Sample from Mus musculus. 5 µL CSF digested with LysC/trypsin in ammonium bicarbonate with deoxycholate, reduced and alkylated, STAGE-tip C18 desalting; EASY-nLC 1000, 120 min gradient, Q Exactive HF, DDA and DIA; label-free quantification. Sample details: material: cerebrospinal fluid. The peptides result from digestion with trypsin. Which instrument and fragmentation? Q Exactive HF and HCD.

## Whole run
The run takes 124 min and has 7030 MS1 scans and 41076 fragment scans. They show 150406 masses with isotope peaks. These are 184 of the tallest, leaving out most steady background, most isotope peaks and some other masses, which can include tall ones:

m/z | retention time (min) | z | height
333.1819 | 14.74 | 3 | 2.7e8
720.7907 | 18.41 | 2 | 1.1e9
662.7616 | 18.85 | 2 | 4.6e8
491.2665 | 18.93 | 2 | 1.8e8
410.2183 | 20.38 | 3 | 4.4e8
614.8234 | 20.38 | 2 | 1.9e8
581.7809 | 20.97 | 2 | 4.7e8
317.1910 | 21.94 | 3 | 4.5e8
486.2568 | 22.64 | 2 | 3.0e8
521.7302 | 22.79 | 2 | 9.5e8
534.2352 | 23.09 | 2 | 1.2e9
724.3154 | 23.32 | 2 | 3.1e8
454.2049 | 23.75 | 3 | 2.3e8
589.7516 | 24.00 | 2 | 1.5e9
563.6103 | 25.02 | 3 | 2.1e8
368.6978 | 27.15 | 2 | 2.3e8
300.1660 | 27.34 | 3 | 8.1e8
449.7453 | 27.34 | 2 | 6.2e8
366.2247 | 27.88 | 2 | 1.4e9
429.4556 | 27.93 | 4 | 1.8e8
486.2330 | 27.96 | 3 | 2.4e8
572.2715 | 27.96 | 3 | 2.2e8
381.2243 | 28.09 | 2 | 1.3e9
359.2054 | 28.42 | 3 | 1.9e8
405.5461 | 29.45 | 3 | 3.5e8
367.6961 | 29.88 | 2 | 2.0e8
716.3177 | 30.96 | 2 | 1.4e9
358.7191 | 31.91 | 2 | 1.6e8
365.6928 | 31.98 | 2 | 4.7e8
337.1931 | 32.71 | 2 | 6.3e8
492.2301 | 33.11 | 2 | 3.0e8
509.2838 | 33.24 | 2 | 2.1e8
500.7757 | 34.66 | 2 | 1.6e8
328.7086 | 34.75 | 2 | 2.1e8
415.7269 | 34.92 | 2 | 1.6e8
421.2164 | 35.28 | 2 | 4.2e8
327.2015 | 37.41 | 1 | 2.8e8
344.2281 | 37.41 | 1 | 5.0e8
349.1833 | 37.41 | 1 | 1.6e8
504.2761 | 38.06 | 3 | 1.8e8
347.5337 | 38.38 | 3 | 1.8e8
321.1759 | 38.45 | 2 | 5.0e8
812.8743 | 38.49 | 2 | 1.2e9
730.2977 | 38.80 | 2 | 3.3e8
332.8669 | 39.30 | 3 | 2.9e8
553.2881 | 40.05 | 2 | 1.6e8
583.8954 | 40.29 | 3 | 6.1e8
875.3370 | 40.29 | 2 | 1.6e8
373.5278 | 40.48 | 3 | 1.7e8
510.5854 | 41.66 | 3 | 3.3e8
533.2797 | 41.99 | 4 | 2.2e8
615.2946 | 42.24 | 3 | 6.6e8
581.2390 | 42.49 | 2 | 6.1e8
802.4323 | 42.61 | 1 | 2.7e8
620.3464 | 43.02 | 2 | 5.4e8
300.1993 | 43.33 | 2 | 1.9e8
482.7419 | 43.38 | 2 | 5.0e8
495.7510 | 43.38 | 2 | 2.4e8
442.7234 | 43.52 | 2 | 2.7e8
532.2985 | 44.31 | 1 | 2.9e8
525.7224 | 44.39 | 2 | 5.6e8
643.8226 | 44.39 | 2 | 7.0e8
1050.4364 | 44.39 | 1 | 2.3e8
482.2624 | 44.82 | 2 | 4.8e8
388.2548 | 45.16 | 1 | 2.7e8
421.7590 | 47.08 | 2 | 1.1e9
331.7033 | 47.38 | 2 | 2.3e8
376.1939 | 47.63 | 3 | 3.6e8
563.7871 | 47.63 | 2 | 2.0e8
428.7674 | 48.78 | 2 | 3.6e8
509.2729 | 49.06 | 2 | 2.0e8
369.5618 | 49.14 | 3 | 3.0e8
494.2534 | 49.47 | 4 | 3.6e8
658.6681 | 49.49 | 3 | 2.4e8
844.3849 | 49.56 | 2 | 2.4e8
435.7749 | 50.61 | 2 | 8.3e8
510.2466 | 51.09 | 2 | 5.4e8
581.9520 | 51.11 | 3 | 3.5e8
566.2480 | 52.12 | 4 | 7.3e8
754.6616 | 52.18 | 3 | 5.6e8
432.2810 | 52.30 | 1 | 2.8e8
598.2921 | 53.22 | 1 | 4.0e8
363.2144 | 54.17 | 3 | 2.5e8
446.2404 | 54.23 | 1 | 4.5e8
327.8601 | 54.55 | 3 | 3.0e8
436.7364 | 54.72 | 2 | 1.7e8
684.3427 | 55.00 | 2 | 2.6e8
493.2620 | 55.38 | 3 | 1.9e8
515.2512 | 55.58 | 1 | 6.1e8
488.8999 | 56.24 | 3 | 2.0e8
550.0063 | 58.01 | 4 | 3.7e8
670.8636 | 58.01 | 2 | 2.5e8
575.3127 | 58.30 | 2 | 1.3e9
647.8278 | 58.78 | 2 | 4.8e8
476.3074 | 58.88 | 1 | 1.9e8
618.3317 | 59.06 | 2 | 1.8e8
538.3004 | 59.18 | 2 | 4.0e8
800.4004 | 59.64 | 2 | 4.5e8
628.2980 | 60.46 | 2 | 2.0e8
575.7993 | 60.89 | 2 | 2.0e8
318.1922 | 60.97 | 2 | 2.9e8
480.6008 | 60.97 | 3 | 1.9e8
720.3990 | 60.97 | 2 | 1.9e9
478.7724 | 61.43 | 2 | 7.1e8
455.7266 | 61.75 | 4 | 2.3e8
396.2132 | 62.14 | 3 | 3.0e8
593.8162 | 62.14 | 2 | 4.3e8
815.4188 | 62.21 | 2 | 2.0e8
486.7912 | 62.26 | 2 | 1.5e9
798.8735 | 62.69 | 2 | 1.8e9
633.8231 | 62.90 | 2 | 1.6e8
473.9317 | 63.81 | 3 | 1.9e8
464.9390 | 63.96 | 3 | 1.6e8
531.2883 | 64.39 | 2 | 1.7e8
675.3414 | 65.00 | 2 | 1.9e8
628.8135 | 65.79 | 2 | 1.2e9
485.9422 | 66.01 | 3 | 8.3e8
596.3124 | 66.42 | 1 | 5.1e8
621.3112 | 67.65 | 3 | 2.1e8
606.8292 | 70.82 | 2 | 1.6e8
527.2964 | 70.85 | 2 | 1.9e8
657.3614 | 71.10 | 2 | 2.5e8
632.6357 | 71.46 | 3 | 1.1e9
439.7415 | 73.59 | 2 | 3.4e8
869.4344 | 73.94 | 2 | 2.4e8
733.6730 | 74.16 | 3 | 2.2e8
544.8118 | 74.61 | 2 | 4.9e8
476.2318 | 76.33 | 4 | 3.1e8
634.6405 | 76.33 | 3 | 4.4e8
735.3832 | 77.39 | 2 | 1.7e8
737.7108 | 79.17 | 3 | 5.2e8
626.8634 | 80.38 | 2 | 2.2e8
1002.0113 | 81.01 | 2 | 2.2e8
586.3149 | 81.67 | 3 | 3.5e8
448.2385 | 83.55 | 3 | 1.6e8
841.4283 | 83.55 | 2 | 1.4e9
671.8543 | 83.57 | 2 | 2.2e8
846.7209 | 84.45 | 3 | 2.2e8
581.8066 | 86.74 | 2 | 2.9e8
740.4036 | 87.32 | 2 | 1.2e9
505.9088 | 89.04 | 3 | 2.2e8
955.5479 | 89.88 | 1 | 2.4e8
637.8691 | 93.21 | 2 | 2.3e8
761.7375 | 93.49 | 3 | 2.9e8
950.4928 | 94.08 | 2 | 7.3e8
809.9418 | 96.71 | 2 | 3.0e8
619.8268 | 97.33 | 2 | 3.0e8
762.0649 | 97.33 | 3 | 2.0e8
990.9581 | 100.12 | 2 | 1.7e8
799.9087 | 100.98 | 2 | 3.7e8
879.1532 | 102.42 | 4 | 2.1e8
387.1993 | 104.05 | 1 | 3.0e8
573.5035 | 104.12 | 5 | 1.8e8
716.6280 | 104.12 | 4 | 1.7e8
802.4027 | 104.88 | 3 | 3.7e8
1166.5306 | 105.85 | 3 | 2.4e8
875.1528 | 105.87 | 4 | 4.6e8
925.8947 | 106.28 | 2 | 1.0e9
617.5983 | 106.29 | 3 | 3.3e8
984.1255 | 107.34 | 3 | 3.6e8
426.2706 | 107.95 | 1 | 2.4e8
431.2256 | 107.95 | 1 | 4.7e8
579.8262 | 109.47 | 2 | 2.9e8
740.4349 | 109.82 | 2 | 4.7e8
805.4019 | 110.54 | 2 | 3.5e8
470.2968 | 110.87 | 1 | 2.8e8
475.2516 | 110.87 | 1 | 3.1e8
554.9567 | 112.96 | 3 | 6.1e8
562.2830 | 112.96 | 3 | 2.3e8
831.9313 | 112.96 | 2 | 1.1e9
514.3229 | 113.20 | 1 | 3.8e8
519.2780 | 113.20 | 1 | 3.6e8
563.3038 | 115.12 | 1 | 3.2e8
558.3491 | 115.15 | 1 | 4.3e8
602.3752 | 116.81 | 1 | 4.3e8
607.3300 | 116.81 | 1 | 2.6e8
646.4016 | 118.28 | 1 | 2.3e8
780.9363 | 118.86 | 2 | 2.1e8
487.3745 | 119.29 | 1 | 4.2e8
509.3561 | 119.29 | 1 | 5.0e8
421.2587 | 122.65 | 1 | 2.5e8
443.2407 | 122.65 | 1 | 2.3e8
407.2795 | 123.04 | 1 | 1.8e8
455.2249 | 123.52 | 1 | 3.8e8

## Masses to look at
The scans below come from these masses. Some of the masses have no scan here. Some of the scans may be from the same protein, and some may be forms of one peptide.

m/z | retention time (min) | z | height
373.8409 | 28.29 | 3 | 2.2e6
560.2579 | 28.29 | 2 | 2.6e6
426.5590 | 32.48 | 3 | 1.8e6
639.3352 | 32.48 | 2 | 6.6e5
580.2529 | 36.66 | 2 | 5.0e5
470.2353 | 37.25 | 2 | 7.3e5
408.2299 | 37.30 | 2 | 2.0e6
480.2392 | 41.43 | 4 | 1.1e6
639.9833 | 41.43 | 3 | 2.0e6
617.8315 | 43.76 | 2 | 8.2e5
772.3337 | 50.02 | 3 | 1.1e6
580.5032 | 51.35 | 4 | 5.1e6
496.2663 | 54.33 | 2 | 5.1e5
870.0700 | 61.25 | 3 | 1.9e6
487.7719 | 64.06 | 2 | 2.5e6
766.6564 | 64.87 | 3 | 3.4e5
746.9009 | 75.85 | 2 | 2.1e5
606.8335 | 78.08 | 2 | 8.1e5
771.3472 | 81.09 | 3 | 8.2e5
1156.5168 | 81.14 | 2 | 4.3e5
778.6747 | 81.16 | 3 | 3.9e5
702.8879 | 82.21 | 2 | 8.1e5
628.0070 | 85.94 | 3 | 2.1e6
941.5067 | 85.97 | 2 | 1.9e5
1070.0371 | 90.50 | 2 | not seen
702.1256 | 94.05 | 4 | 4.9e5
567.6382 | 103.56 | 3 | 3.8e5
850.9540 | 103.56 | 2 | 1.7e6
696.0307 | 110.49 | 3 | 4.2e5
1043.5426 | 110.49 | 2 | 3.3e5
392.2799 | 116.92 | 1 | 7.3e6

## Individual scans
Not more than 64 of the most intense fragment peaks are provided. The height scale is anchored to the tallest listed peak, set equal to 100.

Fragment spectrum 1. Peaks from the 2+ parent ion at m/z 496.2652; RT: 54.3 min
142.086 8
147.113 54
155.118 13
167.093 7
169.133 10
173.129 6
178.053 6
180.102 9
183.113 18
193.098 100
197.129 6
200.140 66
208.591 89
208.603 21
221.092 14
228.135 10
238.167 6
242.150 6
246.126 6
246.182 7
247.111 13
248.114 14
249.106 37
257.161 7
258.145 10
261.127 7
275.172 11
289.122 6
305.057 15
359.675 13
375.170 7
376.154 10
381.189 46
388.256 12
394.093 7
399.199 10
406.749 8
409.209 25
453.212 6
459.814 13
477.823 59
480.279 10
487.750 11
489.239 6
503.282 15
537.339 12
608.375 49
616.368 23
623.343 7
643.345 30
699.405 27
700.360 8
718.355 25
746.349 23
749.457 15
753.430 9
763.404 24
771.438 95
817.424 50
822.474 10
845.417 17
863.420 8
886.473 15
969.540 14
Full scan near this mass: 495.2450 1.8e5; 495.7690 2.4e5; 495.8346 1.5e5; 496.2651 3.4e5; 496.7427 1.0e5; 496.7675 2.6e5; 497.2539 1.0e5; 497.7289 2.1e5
Potential peptides: {"N(+0.98)LM(+15.99)IDIQK": 0.40, "NLM(+15.99)IDIQK picked at isotope +1": 0.35, "other": 0.25}
Either deamidation, or the instrument picked a heavier isotope.
From: Cell adhesion molecule 1 (Cadm1, Q8R5M8), if the peptide is right
Annotation, taking the likeliest candidate:
mz,ion
147.113,y1
275.172,y2
388.256,y3
503.282,y4
616.368,y5
763.404,y6
376.154,b3
489.239,b4
257.161,y2-H2O
258.145,y2-NH3
699.405,y6-CH4SO
487.750,parent-NH3^2

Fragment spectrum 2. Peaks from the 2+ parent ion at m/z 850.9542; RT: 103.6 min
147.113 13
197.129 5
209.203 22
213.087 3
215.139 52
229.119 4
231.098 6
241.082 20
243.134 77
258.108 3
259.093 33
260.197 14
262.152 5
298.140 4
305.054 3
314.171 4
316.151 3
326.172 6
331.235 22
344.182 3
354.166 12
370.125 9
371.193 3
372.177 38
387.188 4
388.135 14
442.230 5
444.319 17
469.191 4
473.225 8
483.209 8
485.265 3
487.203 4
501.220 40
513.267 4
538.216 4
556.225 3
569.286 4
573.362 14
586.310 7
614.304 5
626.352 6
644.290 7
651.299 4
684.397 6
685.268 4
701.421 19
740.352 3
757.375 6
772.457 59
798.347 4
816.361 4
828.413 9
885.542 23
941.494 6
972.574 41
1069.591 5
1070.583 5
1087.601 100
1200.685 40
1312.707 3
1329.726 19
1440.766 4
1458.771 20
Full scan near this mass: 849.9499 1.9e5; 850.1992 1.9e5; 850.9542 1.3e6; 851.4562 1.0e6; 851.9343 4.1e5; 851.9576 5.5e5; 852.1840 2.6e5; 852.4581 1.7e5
Potential peptides: {"LEEEIDSLAQELALK": 0.99}
From: Neural proliferation differentiation and control protein 1 (Npdc1, Q64322)
Annotation:
mz,ion
147.113,y1
260.197,y2
331.235,y3
444.319,y4
573.362,y5
701.421,y6
772.457,y7
885.542,y8
972.574,y9
1087.601,y10
1200.685,y11
1329.726,y12
1458.771,y13
243.134,b2
372.177,b3
501.220,b4
614.304,b5
816.361,b7
684.397,y6-NH3
1069.591,y10-H2O
1070.583,y10-NH3
1312.707,y12-NH3
1440.766,y13-H2O
354.166,b3-H2O
483.209,b4-H2O
798.347,b7-H2O
215.139,a2
344.182,a3
473.225,a4
586.310,a5
229.119,internal ID
231.098,internal EE-CO
241.082,internal EE-H2O
258.108,internal QE
259.093,internal EE
298.140,internal IDS-H2O
314.171,internal ELA
316.151,internal IDS
370.125,internal EEE-H2O
371.193,internal QEL
387.188,internal DSLA
388.135,internal EEE
442.230,internal LAQE
487.203,internal EEID

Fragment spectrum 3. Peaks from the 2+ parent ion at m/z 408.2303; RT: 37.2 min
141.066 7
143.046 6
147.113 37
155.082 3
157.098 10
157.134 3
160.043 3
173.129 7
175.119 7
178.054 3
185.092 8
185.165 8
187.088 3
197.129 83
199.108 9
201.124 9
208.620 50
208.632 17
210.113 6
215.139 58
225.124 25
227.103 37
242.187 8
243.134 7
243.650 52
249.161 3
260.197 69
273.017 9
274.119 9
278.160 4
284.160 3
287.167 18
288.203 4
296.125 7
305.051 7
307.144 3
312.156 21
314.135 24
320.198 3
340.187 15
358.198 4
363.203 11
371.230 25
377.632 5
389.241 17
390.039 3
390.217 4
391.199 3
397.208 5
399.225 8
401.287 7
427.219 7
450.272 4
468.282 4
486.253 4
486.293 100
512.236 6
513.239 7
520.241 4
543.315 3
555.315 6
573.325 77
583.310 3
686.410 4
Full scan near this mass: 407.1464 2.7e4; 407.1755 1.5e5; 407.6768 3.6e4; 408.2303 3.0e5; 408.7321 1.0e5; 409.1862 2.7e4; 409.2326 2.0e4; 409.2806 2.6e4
Potential peptides: {"ELSPELK": 0.99}
From: Neutrophil gelatinase-associated lipocalin (Lcn2, P11672)
Annotation:
mz,ion
147.113,y1
260.197,y2
389.241,y3
486.293,y4
243.650,y4^2
573.325,y5
287.167,y5^2
686.410,y6
243.134,b2
427.219,b4
242.187,y2-H2O
371.230,y3-H2O
468.282,y4-H2O
555.315,y5-H2O
278.160,y5-H2O^2
225.124,b2-H2O
312.156,b3-H2O
215.139,a2
399.225,parent-H2O^2
157.098,internal SP-CO
173.129,internal LS-CO
185.092,internal SP
199.108,internal PE-CO
201.124,internal LS
227.103,internal PE
296.125,internal SPE-H2O
314.135,internal SPE
340.187,internal PEL

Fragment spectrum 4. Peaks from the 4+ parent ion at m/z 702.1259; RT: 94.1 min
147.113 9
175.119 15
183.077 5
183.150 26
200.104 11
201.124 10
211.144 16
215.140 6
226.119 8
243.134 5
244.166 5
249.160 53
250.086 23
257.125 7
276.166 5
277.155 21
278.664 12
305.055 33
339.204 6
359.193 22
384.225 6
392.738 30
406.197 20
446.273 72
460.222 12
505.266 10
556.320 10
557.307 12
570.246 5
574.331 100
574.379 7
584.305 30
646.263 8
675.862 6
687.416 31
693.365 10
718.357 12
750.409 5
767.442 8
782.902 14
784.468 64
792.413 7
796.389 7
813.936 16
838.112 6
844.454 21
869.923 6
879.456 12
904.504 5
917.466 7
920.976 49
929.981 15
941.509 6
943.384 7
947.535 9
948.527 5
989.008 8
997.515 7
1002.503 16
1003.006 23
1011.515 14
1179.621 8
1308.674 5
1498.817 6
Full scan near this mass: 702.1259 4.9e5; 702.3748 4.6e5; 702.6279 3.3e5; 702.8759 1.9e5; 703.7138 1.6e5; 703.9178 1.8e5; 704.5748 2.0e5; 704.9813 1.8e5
Potential peptides: {"YLEVQYKPQVHIQMTYPLQGLTR": 0.99}
From: Cell adhesion molecule 1 (Cadm1, Q8R5M8)
Annotation:
mz,ion
175.119,y1
276.166,y2
446.273,y4
574.331,y5
687.416,y6
784.468,y7
392.738,y7^2
947.535,y8
1179.621,y10
941.509,y16^2
277.155,b2
406.197,b3
505.266,b4
796.389,b6
693.365,b11^2
1498.817,b12
813.936,b13^2
879.456,b14^2
929.981,b15^2
1011.515,b16^2
556.320,y5-H2O
557.307,y5-NH3
278.664,y5-H2O^2
767.442,y7-NH3
384.225,y7-NH3^2
920.976,b15-H2O^2
1002.503,b16-H2O^2
1003.006,b16-NH3^2
249.160,a2
183.150,internal PL-CO
211.144,internal PL
215.140,internal LT
226.119,internal PQ
243.134,internal LE
339.204,internal PLQ

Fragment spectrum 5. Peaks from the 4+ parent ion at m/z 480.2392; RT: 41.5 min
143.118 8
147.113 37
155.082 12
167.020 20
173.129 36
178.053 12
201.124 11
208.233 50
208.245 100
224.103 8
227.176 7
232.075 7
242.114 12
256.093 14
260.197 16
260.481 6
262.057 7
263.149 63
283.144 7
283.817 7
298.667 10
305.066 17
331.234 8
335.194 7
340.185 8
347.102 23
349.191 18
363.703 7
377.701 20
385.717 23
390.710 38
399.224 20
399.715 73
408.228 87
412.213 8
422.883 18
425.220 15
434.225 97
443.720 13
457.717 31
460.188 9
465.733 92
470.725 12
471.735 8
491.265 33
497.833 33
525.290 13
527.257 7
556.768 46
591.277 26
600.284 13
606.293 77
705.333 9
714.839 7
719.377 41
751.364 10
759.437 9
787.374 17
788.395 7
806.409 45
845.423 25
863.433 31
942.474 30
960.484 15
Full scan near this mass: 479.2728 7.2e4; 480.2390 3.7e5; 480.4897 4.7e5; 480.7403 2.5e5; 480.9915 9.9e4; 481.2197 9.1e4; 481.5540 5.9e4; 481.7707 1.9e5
Potential peptides: {"RRPDATTC(+57.02)PGSLDC(+57.02)ALK": 0.99}
From: Neural proliferation differentiation and control protein 1 (Npdc1, Q64322)
Annotation:
mz,ion
147.113,y1
260.197,y2
331.234,y3
491.265,y4
606.293,y5
719.377,y6
806.409,y7
863.433,y8
960.484,y9
525.290,b4
263.149,b4^2
298.667,b5^2
349.191,b6^2
399.715,b7^2
556.768,b10^2
600.284,b11^2
591.277,b16^3
788.395,y7-H2O
845.423,y8-H2O
942.474,y9-H2O
471.735,y9-H2O^2
340.185,b6-H2O^2
390.710,b7-H2O^2
470.725,b8-H2O^2
705.333,b13-H2O^2
155.082,internal PG
173.129,internal SL-CO
201.124,internal SL
224.103,internal PGS-H2O
232.075,internal C(+57.02)A
242.114,internal PGS
347.102,internal DC(+57.02)A
460.188,internal TTC(+57.02)P

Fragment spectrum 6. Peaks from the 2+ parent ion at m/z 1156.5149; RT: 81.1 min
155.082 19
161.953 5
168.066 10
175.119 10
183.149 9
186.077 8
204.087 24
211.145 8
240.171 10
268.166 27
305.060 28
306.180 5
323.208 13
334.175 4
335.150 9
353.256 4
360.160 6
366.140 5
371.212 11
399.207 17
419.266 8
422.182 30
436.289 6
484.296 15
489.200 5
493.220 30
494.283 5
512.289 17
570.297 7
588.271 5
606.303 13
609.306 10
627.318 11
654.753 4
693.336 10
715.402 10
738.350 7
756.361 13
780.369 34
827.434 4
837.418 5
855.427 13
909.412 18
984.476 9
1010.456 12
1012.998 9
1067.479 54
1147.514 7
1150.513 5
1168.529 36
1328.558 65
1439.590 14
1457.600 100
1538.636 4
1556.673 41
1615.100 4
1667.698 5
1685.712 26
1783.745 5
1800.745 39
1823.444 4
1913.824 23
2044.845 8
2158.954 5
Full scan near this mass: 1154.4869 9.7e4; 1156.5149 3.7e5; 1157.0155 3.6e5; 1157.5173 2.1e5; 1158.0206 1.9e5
Potential peptides: {"GPIMLDEVEC(+57.02)TGTESSLASC(+57.02)R": 0.99}
From: Galectin-3-binding protein (Lgals3bp, Q07797)
Annotation:
mz,ion
175.119,y1
335.150,y2
422.182,y3
493.220,y4
606.303,y5
693.336,y6
780.369,y7
909.412,y8
1010.456,y9
1067.479,y10
1168.529,y11
1328.558,y12
1457.600,y13
1556.673,y14
1685.712,y15
1800.745,y16
1913.824,y17
155.082,b2
268.166,b3
399.207,b4
512.289,b5
627.318,b6
756.361,b7
855.427,b8
984.476,b9
1150.513,y11-H2O
1439.590,y13-H2O
1667.698,y15-H2O
494.283,b5-H2O
609.306,b6-H2O
738.350,b7-H2O
837.418,b8-H2O
240.171,a3
371.212,a4
484.296,a5
827.434,a8
1147.514,parent-H2O^2
183.149,internal PI-CO
211.145,internal PI
360.160,internal MLD
489.200,internal MLDE
570.297,internal PIMLD

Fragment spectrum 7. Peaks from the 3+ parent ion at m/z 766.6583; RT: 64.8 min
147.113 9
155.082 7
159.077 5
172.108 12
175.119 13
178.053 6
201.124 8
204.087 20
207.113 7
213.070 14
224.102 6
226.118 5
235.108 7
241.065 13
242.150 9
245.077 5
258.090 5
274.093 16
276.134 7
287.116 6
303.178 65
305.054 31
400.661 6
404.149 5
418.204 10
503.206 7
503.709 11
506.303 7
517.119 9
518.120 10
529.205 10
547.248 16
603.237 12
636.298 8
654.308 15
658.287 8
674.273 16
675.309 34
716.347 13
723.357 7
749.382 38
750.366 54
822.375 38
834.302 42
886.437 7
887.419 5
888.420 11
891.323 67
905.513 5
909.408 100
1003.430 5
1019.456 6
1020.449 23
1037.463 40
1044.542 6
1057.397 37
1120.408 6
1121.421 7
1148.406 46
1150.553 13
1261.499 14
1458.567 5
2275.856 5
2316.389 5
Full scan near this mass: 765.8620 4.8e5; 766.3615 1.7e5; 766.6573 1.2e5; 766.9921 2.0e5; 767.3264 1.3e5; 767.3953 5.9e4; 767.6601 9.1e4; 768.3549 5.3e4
Potential peptides: {"C(+39.99)PPGAHAC(+57.02)GPC(+57.02)LQSFQEDQR": 0.75, "other": 0.25}
From: Neural proliferation differentiation and control protein 1 (Npdc1, Q64322), if the peptide is right
Annotation:
mz,ion
175.119,y1
303.178,y2
418.204,y3
547.248,y4
675.309,y5
822.375,y6
909.408,y7
1037.463,y8
1150.553,y9
241.065,b2
603.237,b6
674.273,b7
834.302,b8
891.323,b9
1148.406,b11
1261.499,b12
658.287,y5-NH3
1019.456,y8-H2O
1020.449,y8-NH3
1458.567,b14-H2O
213.070,a2
1120.408,a11
155.082,internal PG
207.113,internal SF-CO
226.118,internal PGA
235.108,internal SF
242.150,internal LQ
245.077,internal ED
258.090,internal PC(+57.02)
276.134,internal FQ
1121.421,a11 iso1

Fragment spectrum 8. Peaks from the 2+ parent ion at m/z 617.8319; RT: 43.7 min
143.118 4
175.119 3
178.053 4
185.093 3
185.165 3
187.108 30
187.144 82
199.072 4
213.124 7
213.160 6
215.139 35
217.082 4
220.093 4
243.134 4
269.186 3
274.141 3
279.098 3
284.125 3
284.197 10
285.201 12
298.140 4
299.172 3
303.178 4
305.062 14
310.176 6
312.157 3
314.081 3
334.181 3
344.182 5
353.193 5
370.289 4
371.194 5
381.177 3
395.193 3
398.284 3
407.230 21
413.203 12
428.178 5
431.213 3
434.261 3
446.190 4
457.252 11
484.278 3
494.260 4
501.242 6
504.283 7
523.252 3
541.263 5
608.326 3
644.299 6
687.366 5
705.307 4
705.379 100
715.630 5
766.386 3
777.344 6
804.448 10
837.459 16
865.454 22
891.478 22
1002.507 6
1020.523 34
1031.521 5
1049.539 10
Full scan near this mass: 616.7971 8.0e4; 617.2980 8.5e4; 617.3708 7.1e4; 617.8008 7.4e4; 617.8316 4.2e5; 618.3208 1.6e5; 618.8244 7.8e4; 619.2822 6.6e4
Potential peptides: {"TLESVPSSSSIK": 0.99}
From: Adamts3 protein (Adamts3, B2RY45)
Annotation:
mz,ion
434.261,y4
608.326,y6
705.379,y7
353.193,y7^2
804.448,y8
891.478,y9
1020.523,y10
215.139,b2
344.182,b3
431.213,b4
687.366,y7-H2O
1002.507,y10-H2O
413.203,b4-H2O
187.144,a2
185.093,internal PS
187.108,internal SV
199.072,internal ES-H2O
217.082,internal ES
243.134,internal LE
371.194,internal SVPS
446.190,internal PSSSS

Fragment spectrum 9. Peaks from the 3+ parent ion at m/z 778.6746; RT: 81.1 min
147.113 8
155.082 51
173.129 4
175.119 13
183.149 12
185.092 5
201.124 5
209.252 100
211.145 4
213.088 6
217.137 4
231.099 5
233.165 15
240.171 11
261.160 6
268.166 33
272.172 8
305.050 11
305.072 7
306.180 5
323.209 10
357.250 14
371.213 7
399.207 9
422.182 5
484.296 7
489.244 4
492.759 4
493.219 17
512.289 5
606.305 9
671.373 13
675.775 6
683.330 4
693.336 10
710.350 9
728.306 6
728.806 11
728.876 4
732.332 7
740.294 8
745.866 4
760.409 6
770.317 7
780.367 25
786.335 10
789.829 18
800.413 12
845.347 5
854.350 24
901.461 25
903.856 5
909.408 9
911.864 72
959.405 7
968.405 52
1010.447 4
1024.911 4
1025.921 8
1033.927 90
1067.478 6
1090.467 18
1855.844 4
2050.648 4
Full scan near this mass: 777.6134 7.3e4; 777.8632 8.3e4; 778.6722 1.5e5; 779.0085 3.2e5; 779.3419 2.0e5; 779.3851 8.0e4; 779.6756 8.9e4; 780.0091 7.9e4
Compared with scan 6, the neutral mass is about 21.99 Da heavier. Recurring here: scan 6's y1, y3, y4, y5, y6, y7, y8 and y10.
Potential peptides: {"GPIMLDEVEC(+57.02)TGTESSLASC(+57.02)R, carrying a sodium ion in place of a proton (+21.982 Da) at an undetermined site": 0.90}
From: Galectin-3-binding protein (Lgals3bp, Q07797)
Annotation:
mz,ion
175.119,y1
422.182,y3
493.219,y4
606.305,y5
693.336,y6
780.367,y7
909.408,y8
1067.478,y10
740.294,y13^2
789.829,y14^2
854.350,y15^2
911.864,y16^2
968.405,y17^2
1033.927,y18^2
1090.467,y19^2
155.082,b2
268.166,b3
399.207,b4
512.289,b5
845.347,y15-H2O^2
959.405,y17-H2O^2
240.171,a3
371.213,a4
484.296,a5
173.129,internal SL-CO
183.149,internal PI-CO
201.124,internal SL
211.145,internal PI
213.088,internal TE-H2O
231.099,internal TE

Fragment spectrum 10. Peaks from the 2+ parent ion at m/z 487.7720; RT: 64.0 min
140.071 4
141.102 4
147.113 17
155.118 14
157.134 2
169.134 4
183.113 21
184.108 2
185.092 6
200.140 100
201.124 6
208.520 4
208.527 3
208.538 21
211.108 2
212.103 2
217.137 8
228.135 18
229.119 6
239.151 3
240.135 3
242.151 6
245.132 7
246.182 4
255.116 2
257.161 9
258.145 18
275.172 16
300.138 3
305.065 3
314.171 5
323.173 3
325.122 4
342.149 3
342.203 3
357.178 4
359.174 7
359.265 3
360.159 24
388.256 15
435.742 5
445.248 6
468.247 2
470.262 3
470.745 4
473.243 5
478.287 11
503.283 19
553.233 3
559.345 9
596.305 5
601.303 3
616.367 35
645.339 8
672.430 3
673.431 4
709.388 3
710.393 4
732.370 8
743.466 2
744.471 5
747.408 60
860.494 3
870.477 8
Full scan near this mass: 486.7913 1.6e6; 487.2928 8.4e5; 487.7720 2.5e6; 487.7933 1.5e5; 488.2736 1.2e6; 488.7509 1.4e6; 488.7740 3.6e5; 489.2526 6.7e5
Potential peptides: {"NLMIDIQK": 0.99}
From: Cell adhesion molecule 1 (Cadm1, Q8R5M8)
Annotation:
mz,ion
147.113,y1
275.172,y2
388.256,y3
503.283,y4
616.367,y5
747.408,y6
860.494,y7
228.135,b2
359.174,b3
257.161,y2-H2O
258.145,y2-NH3
211.108,b2-NH3
342.149,b3-NH3
200.140,a2
201.124,internal ID-CO
217.137,internal LM-CO
229.119,internal ID
242.151,internal IQ
245.132,internal LM
342.203,internal IDI
357.178,internal DIQ
360.159,internal MID
470.262,internal IDIQ
473.243,internal LMID
Probable second peptide in the scan: QTALAELVK (2+), giving y2 246.182, y3 359.265, y5 559.345, y6 672.430, y7 743.466

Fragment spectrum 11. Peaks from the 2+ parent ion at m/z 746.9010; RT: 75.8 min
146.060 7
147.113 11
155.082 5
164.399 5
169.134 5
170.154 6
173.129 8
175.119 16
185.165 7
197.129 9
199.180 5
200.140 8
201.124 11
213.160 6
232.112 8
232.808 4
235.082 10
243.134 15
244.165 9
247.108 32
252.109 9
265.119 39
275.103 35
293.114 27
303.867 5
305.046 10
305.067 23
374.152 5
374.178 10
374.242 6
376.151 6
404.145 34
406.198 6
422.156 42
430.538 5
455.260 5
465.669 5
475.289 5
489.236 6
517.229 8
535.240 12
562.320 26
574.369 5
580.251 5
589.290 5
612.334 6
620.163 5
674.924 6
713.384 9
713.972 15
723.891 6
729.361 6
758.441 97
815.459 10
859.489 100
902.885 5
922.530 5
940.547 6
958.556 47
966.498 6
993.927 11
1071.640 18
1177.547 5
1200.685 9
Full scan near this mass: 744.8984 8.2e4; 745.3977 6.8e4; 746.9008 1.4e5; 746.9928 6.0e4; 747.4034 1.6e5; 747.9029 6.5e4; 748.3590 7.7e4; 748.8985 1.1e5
Potential peptides: {"EYELVTPVSTNLK": 0.99}
From: Adamts3 protein (Adamts3, B2RY45)
Annotation:
mz,ion
147.113,y1
374.242,y3
475.289,y4
562.320,y5
758.441,y7
859.489,y8
958.556,y9
1071.640,y10
1200.685,y11
293.114,b2
422.156,b3
535.240,b4
940.547,y9-H2O
275.103,b2-H2O
404.145,b3-H2O
517.229,b4-H2O
265.119,a2
169.134,internal PV-CO
173.129,internal VT-CO
185.165,internal LV-CO
197.129,internal PV
201.124,internal VT
213.160,internal LV
243.134,internal EL
406.198,internal YEL
612.334,internal PVSTNL

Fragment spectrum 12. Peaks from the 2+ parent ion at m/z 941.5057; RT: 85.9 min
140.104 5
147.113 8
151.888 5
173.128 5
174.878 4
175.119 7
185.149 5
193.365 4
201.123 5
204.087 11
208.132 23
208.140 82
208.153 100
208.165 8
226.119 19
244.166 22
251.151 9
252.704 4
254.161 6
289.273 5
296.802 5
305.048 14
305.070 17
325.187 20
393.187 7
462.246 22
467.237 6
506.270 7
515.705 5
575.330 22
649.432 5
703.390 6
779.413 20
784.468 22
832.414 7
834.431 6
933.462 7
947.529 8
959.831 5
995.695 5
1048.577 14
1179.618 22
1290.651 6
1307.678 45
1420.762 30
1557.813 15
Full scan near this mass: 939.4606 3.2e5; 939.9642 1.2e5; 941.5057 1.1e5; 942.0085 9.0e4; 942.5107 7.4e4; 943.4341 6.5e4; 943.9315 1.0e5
Compared with scan 4, the neutral mass is about 923.48 Da lighter. Recurring here: scan 4's y1, y7, y8 and y10. Shifted by that mass: scan 4's b12 to 575.330 (b5 here).
Potential peptides: {"PQVHIQMTYPLQGLTR": 0.99}
From: Cell adhesion molecule 1 (Cadm1, Q8R5M8)
Annotation:
mz,ion
175.119,y1
784.468,y7
947.529,y8
1048.577,y9
1179.618,y10
1307.678,y11
1420.762,y12
1557.813,y13
779.413,y13^2
226.119,b2
325.187,b3
462.246,b4
575.330,b5
703.390,b6
834.431,b7
251.151,internal HI

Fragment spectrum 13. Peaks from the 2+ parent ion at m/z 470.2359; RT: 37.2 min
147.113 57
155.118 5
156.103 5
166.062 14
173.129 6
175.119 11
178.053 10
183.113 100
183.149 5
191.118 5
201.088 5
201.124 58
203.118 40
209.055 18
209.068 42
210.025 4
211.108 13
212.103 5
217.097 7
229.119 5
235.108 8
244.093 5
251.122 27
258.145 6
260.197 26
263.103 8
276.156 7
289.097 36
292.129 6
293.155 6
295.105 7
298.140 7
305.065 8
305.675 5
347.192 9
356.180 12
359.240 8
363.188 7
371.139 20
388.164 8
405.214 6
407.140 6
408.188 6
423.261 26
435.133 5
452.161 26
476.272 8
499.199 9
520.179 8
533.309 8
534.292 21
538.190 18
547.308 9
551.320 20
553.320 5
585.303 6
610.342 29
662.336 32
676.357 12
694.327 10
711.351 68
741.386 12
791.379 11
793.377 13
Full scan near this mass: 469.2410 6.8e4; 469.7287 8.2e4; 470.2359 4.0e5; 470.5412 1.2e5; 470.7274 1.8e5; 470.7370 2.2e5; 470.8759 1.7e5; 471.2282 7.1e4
Potential peptides: {"EVC(+57.02)QYLK": 0.98}
From: Lysosomal Pro-X carboxypeptidase (Prcp, Q7TMR0)
Annotation:
mz,ion
147.113,y1
260.197,y2
423.261,y3
551.320,y4
711.351,y5
356.180,y5^2
229.119,b2
533.309,y4-H2O
534.292,y4-NH3
694.327,y5-NH3
211.108,b2-H2O
371.139,b3-H2O
499.199,b4-H2O
201.124,a2
388.164,internal VC(+57.02)Q
405.214,internal QYL
452.161,internal C(+57.02)QY
Probable second peptide in the scan: FMDTVAEK (2+), giving y2 276.156, y3 347.192, y5 547.308, y6 662.336, y7 793.377

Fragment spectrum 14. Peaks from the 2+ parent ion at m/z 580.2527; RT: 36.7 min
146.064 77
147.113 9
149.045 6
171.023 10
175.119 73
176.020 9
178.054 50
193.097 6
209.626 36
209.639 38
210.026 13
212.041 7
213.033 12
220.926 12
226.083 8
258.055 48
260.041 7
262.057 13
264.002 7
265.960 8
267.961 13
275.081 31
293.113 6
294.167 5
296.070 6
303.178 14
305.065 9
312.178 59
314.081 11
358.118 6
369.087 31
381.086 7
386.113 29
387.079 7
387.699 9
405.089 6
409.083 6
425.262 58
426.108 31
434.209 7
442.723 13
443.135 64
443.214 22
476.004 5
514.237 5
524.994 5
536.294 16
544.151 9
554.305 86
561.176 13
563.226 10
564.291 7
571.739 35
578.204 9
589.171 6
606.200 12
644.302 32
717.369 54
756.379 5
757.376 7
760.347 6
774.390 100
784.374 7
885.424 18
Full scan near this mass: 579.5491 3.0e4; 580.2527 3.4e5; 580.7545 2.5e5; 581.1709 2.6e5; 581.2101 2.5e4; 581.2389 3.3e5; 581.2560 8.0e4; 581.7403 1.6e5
Potential peptides: {"C(+57.02)NQ(-17.03)GYELHR": 0.75, "other": 0.25}
From: EGF-containing fibulin-like extracellular matrix protein 2 (Efemp2, Q9WVJ9), if the peptide is right
Annotation:
mz,ion
175.119,y1
312.178,y2
425.262,y3
554.305,y4
717.369,y5
774.390,y6
387.699,y6^2
885.424,y7
443.214,y7^2
275.081,b2
386.113,b3
443.135,b4
606.200,b5
294.167,y2-H2O
536.294,y4-H2O
756.379,y6-H2O
434.209,y7-H2O^2
258.055,b2-NH3
369.087,b3-NH3
426.108,b4-NH3
589.171,b5-NH3
358.118,a3
578.204,a5
571.739,parent-NH3^2
226.083,internal NQ(-17.03)
293.113,internal YE

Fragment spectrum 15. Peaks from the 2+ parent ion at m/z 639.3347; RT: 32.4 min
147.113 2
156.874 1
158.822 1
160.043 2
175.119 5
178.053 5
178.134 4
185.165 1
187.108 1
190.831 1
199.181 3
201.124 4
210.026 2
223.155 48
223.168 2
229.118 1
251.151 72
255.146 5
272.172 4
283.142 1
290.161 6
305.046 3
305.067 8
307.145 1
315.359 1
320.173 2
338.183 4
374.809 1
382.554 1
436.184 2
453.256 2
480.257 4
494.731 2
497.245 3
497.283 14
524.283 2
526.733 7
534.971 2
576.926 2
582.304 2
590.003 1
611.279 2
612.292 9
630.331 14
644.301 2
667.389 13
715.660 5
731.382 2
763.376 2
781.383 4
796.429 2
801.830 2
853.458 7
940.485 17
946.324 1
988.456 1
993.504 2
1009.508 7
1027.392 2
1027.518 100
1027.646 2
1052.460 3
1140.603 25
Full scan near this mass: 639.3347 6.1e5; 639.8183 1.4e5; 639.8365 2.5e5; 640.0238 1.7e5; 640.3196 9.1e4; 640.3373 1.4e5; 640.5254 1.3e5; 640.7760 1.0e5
Potential peptides: {"HLSSGEGLPQPR": 0.99}
From: Neural proliferation differentiation and control protein 1 (Npdc1, Q64322)
Annotation:
mz,ion
175.119,y1
272.172,y2
497.283,y4
667.389,y6
796.429,y7
853.458,y8
940.485,y9
1027.518,y10
1140.603,y11
251.151,b2
338.183,b3
611.279,b6
781.383,b8
255.146,y2-NH3
480.257,y4-NH3
1009.508,y10-H2O
320.173,b3-H2O
763.376,b8-H2O
223.155,a2
630.331,parent-H2O^2
201.124,internal LS

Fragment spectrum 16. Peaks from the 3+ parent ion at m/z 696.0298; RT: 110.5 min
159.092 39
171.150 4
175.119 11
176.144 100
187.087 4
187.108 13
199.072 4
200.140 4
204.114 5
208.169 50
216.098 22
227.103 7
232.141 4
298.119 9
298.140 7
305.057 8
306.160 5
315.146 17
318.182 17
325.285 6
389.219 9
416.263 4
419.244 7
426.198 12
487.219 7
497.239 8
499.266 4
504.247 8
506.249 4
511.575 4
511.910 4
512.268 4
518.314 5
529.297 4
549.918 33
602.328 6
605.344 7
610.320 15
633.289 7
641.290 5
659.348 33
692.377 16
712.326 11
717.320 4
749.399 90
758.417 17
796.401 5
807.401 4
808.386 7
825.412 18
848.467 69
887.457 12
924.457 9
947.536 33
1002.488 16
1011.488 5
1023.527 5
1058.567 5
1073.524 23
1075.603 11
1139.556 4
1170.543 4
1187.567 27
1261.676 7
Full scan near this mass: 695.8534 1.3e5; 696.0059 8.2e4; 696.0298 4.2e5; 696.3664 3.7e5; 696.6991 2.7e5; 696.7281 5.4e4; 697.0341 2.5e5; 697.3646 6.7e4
Potential peptides: {"TNPEAQALWQVVGSSVIMR": 0.99}
From: Galectin-3-binding protein (Lgals3bp, Q07797)
Annotation:
mz,ion
175.119,y1
306.160,y2
419.244,y3
518.314,y4
605.344,y5
692.377,y6
749.399,y7
848.467,y8
947.536,y9
1075.603,y10
1261.676,y11
216.098,b2
641.290,b6
712.326,b7
825.412,b8
1011.488,b9
1139.556,b10
1058.567,y10-NH3
529.297,y10-H2O^2
199.072,b2-NH3
807.401,b8-H2O
808.386,b8-NH3
187.108,internal SV
227.103,internal PE
298.140,internal PEA
315.146,internal WQ
426.198,internal PEAQ
497.239,internal PEAQA
499.266,internal QALW
610.320,internal PEAQAL
159.092,Imm-W

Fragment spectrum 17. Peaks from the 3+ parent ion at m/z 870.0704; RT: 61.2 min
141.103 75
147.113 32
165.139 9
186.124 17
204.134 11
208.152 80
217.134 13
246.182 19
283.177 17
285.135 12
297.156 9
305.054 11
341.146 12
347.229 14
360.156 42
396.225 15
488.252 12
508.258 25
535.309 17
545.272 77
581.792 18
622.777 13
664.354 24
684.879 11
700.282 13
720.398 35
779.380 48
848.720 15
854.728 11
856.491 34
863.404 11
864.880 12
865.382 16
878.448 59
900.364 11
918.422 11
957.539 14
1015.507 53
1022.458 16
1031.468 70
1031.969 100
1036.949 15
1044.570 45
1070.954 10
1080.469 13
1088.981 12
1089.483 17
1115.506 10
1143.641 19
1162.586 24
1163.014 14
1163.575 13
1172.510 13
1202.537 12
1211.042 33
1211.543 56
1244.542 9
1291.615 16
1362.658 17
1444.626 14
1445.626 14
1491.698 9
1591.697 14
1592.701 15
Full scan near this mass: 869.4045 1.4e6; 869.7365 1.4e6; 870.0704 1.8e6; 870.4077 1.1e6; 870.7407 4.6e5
Potential peptides: no reliable match

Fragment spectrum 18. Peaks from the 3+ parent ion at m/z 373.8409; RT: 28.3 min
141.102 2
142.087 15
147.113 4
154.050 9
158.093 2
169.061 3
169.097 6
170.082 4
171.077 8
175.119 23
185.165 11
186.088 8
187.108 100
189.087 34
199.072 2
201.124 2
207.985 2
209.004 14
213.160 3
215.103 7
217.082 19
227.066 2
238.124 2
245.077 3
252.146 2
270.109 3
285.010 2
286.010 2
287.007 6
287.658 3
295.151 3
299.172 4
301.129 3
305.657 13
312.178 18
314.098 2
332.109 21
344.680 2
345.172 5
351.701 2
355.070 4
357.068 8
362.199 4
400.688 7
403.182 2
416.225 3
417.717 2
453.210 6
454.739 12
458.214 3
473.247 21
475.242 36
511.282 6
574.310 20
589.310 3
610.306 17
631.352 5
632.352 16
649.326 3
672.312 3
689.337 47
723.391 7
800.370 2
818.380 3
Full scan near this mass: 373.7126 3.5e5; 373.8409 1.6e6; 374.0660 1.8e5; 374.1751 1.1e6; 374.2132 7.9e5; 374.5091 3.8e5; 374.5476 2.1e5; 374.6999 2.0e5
Potential peptides: {"DVSEDVYHR": 0.99}
From: Adamts3 protein (Adamts3, B2RY45)
Annotation:
mz,ion
175.119,y1
312.178,y2
475.242,y3
238.124,y3^2
574.310,y4
287.658,y4^2
689.337,y5
345.172,y5^2
818.380,y6
453.210,y7^2
215.103,b2
158.093,y1-NH3
295.151,y2-NH3
458.214,y3-NH3
672.312,y5-NH3
800.370,y6-H2O
400.688,y6-H2O^2
187.108,a2
189.087,internal SE-CO
199.072,internal SE-H2O
217.082,internal SE
227.066,internal ED-H2O
245.077,internal ED
301.129,internal YH
314.098,internal SED-H2O
332.109,internal SED

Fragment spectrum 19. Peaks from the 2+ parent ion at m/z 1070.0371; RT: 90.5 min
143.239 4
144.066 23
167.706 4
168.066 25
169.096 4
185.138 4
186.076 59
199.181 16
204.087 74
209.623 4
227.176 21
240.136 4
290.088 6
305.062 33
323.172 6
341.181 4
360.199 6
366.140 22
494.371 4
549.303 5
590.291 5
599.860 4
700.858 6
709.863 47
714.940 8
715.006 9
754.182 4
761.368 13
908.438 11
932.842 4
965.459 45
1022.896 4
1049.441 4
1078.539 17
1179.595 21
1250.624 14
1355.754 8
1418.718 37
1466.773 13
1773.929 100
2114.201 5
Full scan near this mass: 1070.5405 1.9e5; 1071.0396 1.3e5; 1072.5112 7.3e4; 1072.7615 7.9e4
Potential peptides: {"LLEPAATLGFSQWGQR plus O-linked sugar of composition HexNAc1Hex1 (+365.132 Da), site not determined": 0.90}
From: Neural proliferation differentiation and control protein 1 (Npdc1, Q64322)
Annotation:
mz,ion
360.199,y3
761.368,y6
908.438,y7
965.459,y8
1078.539,y9
1179.595,y10
1250.624,y11
1418.718,y13
709.863,y13^2
227.176,b2
700.858,y13-H2O^2
199.181,a2
144.066,HexNAc fragment oxonium
168.066,HexNAc-2H2O oxonium
186.076,HexNAc-H2O oxonium
204.087,HexNAc oxonium
366.140,HexHexNAc oxonium
1773.929,Y0
169.096,internal PA
240.136,internal PAA
341.181,internal PAAT

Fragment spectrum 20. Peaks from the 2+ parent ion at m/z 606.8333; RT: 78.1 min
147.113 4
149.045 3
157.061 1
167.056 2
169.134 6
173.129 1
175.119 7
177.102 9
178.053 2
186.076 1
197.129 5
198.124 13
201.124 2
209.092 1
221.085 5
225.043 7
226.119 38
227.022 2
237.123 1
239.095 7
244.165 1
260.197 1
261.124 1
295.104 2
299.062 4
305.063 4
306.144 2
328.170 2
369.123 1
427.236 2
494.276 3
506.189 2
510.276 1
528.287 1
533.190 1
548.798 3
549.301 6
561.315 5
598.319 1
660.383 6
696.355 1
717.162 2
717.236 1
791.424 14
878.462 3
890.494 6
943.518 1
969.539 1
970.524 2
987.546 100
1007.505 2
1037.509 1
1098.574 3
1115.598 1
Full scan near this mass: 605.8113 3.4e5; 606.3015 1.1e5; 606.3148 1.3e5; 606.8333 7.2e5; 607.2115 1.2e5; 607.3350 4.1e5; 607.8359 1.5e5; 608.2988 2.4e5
Potential peptides: {"PQPVMVTWVR": 0.99}
From: Cell adhesion molecule 1 (Cadm1, Q8R5M8)
Annotation:
mz,ion
175.119,y1
561.315,y4
660.383,y5
791.424,y6
890.494,y7
987.546,y8
494.276,y8^2
1115.598,y9
226.119,b2
969.539,y8-H2O
970.524,y8-NH3
1098.574,y9-NH3
549.301,y9-H2O^2
209.092,b2-NH3
306.144,b3-NH3
198.124,a2
598.319,parent-NH3^2
169.134,internal PV-CO
173.129,internal VT-CO
197.129,internal PV
201.124,internal VT
328.170,internal PVM
427.236,internal PVMV
528.287,internal PVMVT

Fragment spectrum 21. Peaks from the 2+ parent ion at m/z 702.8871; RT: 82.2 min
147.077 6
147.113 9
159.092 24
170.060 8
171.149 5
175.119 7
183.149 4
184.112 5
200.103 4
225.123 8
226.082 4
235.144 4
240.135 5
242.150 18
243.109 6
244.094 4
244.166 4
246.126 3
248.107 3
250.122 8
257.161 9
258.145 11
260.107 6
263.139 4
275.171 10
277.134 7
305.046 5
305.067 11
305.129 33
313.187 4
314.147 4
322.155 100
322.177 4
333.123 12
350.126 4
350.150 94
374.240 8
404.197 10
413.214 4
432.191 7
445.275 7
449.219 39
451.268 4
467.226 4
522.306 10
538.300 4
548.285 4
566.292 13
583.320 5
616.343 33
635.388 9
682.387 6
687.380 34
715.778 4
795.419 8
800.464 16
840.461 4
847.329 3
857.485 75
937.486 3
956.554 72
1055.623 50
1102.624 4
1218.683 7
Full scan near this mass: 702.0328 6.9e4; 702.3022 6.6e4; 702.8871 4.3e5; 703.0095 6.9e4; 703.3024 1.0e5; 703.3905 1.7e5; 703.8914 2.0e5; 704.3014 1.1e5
Potential peptides: {"WYVVGLAGNAVQK": 0.99}
From: Neutrophil gelatinase-associated lipocalin (Lcn2, P11672)
Annotation:
mz,ion
147.113,y1
275.171,y2
374.240,y3
445.275,y4
616.343,y6
687.380,y7
800.464,y8
857.485,y9
956.554,y10
1055.623,y11
1218.683,y12
350.150,b2
449.219,b3
548.285,b4
257.161,y2-H2O
258.145,y2-NH3
840.461,y9-NH3
322.155,a2
235.144,internal YV-CO
242.150,internal GLA
243.109,internal AGN
263.139,internal YV
314.147,internal AGNA
413.214,internal NAVQ
159.092,Imm-W

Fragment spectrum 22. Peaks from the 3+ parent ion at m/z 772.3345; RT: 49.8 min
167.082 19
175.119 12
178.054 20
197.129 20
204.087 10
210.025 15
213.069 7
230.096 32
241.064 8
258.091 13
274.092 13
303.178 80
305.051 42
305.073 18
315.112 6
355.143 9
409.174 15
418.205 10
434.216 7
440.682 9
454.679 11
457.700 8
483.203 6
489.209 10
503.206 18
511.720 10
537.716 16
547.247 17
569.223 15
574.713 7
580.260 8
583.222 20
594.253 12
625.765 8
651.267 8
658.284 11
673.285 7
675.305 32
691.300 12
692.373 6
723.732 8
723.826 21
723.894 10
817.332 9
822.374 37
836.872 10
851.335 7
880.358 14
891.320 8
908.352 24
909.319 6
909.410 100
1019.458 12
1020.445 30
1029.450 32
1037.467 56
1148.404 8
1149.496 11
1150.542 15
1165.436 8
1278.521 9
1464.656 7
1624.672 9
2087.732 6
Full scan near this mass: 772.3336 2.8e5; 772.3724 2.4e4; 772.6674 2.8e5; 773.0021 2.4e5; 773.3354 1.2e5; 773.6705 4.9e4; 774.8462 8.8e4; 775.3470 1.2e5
Potential peptides: {"C(+57.02)PPGAHAC(+57.02)GPC(+57.02)LQSFQEDQR": 0.99}
From: Neural proliferation differentiation and control protein 1 (Npdc1, Q64322)
Annotation:
mz,ion
175.119,y1
303.178,y2
418.205,y3
547.247,y4
675.305,y5
822.374,y6
909.410,y7
1037.467,y8
1150.542,y9
1464.656,y12
1029.450,y18^2
258.091,b2
355.143,b3
483.203,b5
691.300,b7
851.335,b8
908.352,b9
454.679,b9^2
503.206,b10^2
1165.436,b11
583.222,b11^2
1278.521,b12
658.284,y5-NH3
1019.458,y8-H2O
1020.445,y8-NH3
723.826,y12-H2O^2
673.285,b7-H2O
230.096,a2
880.358,a9
315.112,internal C(+57.02)GP
434.216,internal PGAHA

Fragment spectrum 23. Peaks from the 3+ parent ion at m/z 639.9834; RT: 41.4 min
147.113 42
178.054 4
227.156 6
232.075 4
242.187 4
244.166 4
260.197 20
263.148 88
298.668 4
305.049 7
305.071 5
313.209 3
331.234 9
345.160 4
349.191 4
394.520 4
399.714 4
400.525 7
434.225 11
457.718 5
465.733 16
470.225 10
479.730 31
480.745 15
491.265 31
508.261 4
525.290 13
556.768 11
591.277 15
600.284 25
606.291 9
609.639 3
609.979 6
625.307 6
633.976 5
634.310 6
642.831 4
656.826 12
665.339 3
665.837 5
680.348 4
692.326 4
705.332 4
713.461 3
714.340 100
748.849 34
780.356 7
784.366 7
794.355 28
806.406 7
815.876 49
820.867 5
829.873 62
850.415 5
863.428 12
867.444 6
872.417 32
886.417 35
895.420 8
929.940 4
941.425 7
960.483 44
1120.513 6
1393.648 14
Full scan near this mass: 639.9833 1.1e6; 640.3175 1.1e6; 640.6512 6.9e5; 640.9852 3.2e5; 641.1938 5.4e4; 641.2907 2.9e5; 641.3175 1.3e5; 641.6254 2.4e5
The same neutral mass as scan 5, at another charge and at about the same time. Recurring here: that scan's y1, y2, y3, y4, y5, y7, y8 and y9.
Potential peptides: {"RRPDATTC(+57.02)PGSLDC(+57.02)ALK": 0.99}
From: Neural proliferation differentiation and control protein 1 (Npdc1, Q64322)
Annotation:
mz,ion
147.113,y1
260.197,y2
331.234,y3
491.265,y4
606.291,y5
806.406,y7
863.428,y8
960.483,y9
480.745,y9^2
1120.513,y10
1393.648,y13
313.209,b2
525.290,b4
263.148,b4^2
298.668,b5^2
349.191,b6^2
399.714,b7^2
479.730,b8^2
556.768,b10^2
600.284,b11^2
656.826,b12^2
714.340,b13^2
794.355,b14^2
829.873,b15^2
886.417,b16^2
242.187,y2-H2O
872.417,y16-H2O^2
508.261,b4-NH3
680.348,b6-NH3
941.425,b8-NH3
591.277,b11-H2O^2
705.332,b13-H2O^2
820.867,b15-H2O^2
633.976,parent-H2O^3
634.310,parent-NH3^3
232.075,internal C(+57.02)A
345.160,internal C(+57.02)AL
470.225,internal PGSLD

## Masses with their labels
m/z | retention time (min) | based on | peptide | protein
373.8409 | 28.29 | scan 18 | DVSEDVYHR | Adamts3
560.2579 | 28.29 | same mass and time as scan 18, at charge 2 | DVSEDVYHR | Adamts3
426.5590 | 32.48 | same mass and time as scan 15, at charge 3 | HLSSGEGLPQPR | Npdc1
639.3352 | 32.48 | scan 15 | HLSSGEGLPQPR | Npdc1
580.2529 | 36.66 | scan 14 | C(+57.02)NQ(-17.03)GYELHR (uncertain) | Efemp2, if the peptide is right
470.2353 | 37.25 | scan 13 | EVC(+57.02)QYLK | Prcp
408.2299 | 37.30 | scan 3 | ELSPELK | Lcn2
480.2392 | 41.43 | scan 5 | RRPDATTC(+57.02)PGSLDC(+57.02)ALK | Npdc1
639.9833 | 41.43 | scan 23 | RRPDATTC(+57.02)PGSLDC(+57.02)ALK | Npdc1
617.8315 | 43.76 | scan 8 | TLESVPSSSSIK | Adamts3
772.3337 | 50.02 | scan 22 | C(+57.02)PPGAHAC(+57.02)GPC(+57.02)LQSFQEDQR | Npdc1
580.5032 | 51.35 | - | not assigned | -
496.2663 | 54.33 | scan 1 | N(+0.98)LM(+15.99)IDIQK (only a guess) | Cadm1, if the peptide is right
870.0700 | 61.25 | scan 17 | not assigned | -
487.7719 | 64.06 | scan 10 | NLMIDIQK | Cadm1
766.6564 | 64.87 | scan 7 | C(+39.99)PPGAHAC(+57.02)GPC(+57.02)LQSFQEDQR (uncertain) | Npdc1, if the peptide is right
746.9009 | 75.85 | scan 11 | EYELVTPVSTNLK | Adamts3
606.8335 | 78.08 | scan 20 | PQPVMVTWVR | Cadm1
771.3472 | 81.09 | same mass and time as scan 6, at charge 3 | GPIMLDEVEC(+57.02)TGTESSLASC(+57.02)R | Lgals3bp
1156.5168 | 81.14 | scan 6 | GPIMLDEVEC(+57.02)TGTESSLASC(+57.02)R | Lgals3bp
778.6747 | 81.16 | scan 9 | GPIMLDEVEC(+57.02)TGTESSLASC(+57.02)R and a sodium ion in place of a proton (+21.982 Da), position not fixed by the fragments | Lgals3bp
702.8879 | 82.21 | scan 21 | WYVVGLAGNAVQK | Lcn2
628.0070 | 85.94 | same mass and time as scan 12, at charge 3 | PQVHIQMTYPLQGLTR | Cadm1
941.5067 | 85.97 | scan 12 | PQVHIQMTYPLQGLTR | Cadm1
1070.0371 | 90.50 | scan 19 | LLEPAATLGFSQWGQR plus O-linked sugar of composition HexNAc1Hex1 (+365.132 Da), site not determined | Npdc1
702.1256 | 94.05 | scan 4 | YLEVQYKPQVHIQMTYPLQGLTR | Cadm1
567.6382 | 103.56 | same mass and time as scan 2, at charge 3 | LEEEIDSLAQELALK | Npdc1
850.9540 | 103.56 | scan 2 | LEEEIDSLAQELALK | Npdc1
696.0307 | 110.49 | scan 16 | TNPEAQALWQVVGSSVIMR | Lgals3bp
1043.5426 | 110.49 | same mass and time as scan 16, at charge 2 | TNPEAQALWQVVGSSVIMR | Lgals3bp
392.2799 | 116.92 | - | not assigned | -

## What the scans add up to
- Scans 2, 5, 15, 19, 22 and 23: 5 peptides of Neural proliferation differentiation and control protein 1 (Npdc1, Q64322). These scans cover residues 35-51, 56-75, 83-109 and 130-145 of its 332 residues. Scan 7 may belong here too.
- Scans 3 and 21: 2 peptides of Neutrophil gelatinase-associated lipocalin (Lcn2, P11672). These scans cover residues 51-63 and 165-171 of its 200 residues.
- Scans 4, 10, 12 and 20: 4 peptides of Cell adhesion molecule 1 (Cadm1, Q8R5M8). These scans cover residues 149-156, 239-261 and 276-285 of its 456 residues. Scan 1 may belong here too.
- Scans 6, 9 and 16: 2 peptides of Galectin-3-binding protein (Lgals3bp, Q07797). These scans cover residues 84-104 and 178-196 of its 577 residues.
- Scans 8, 11 and 18: 3 peptides of Adamts3 protein (Adamts3, B2RY45). These scans cover residues 41-53, 212-220 and 1141-1152 of its 1204 residues.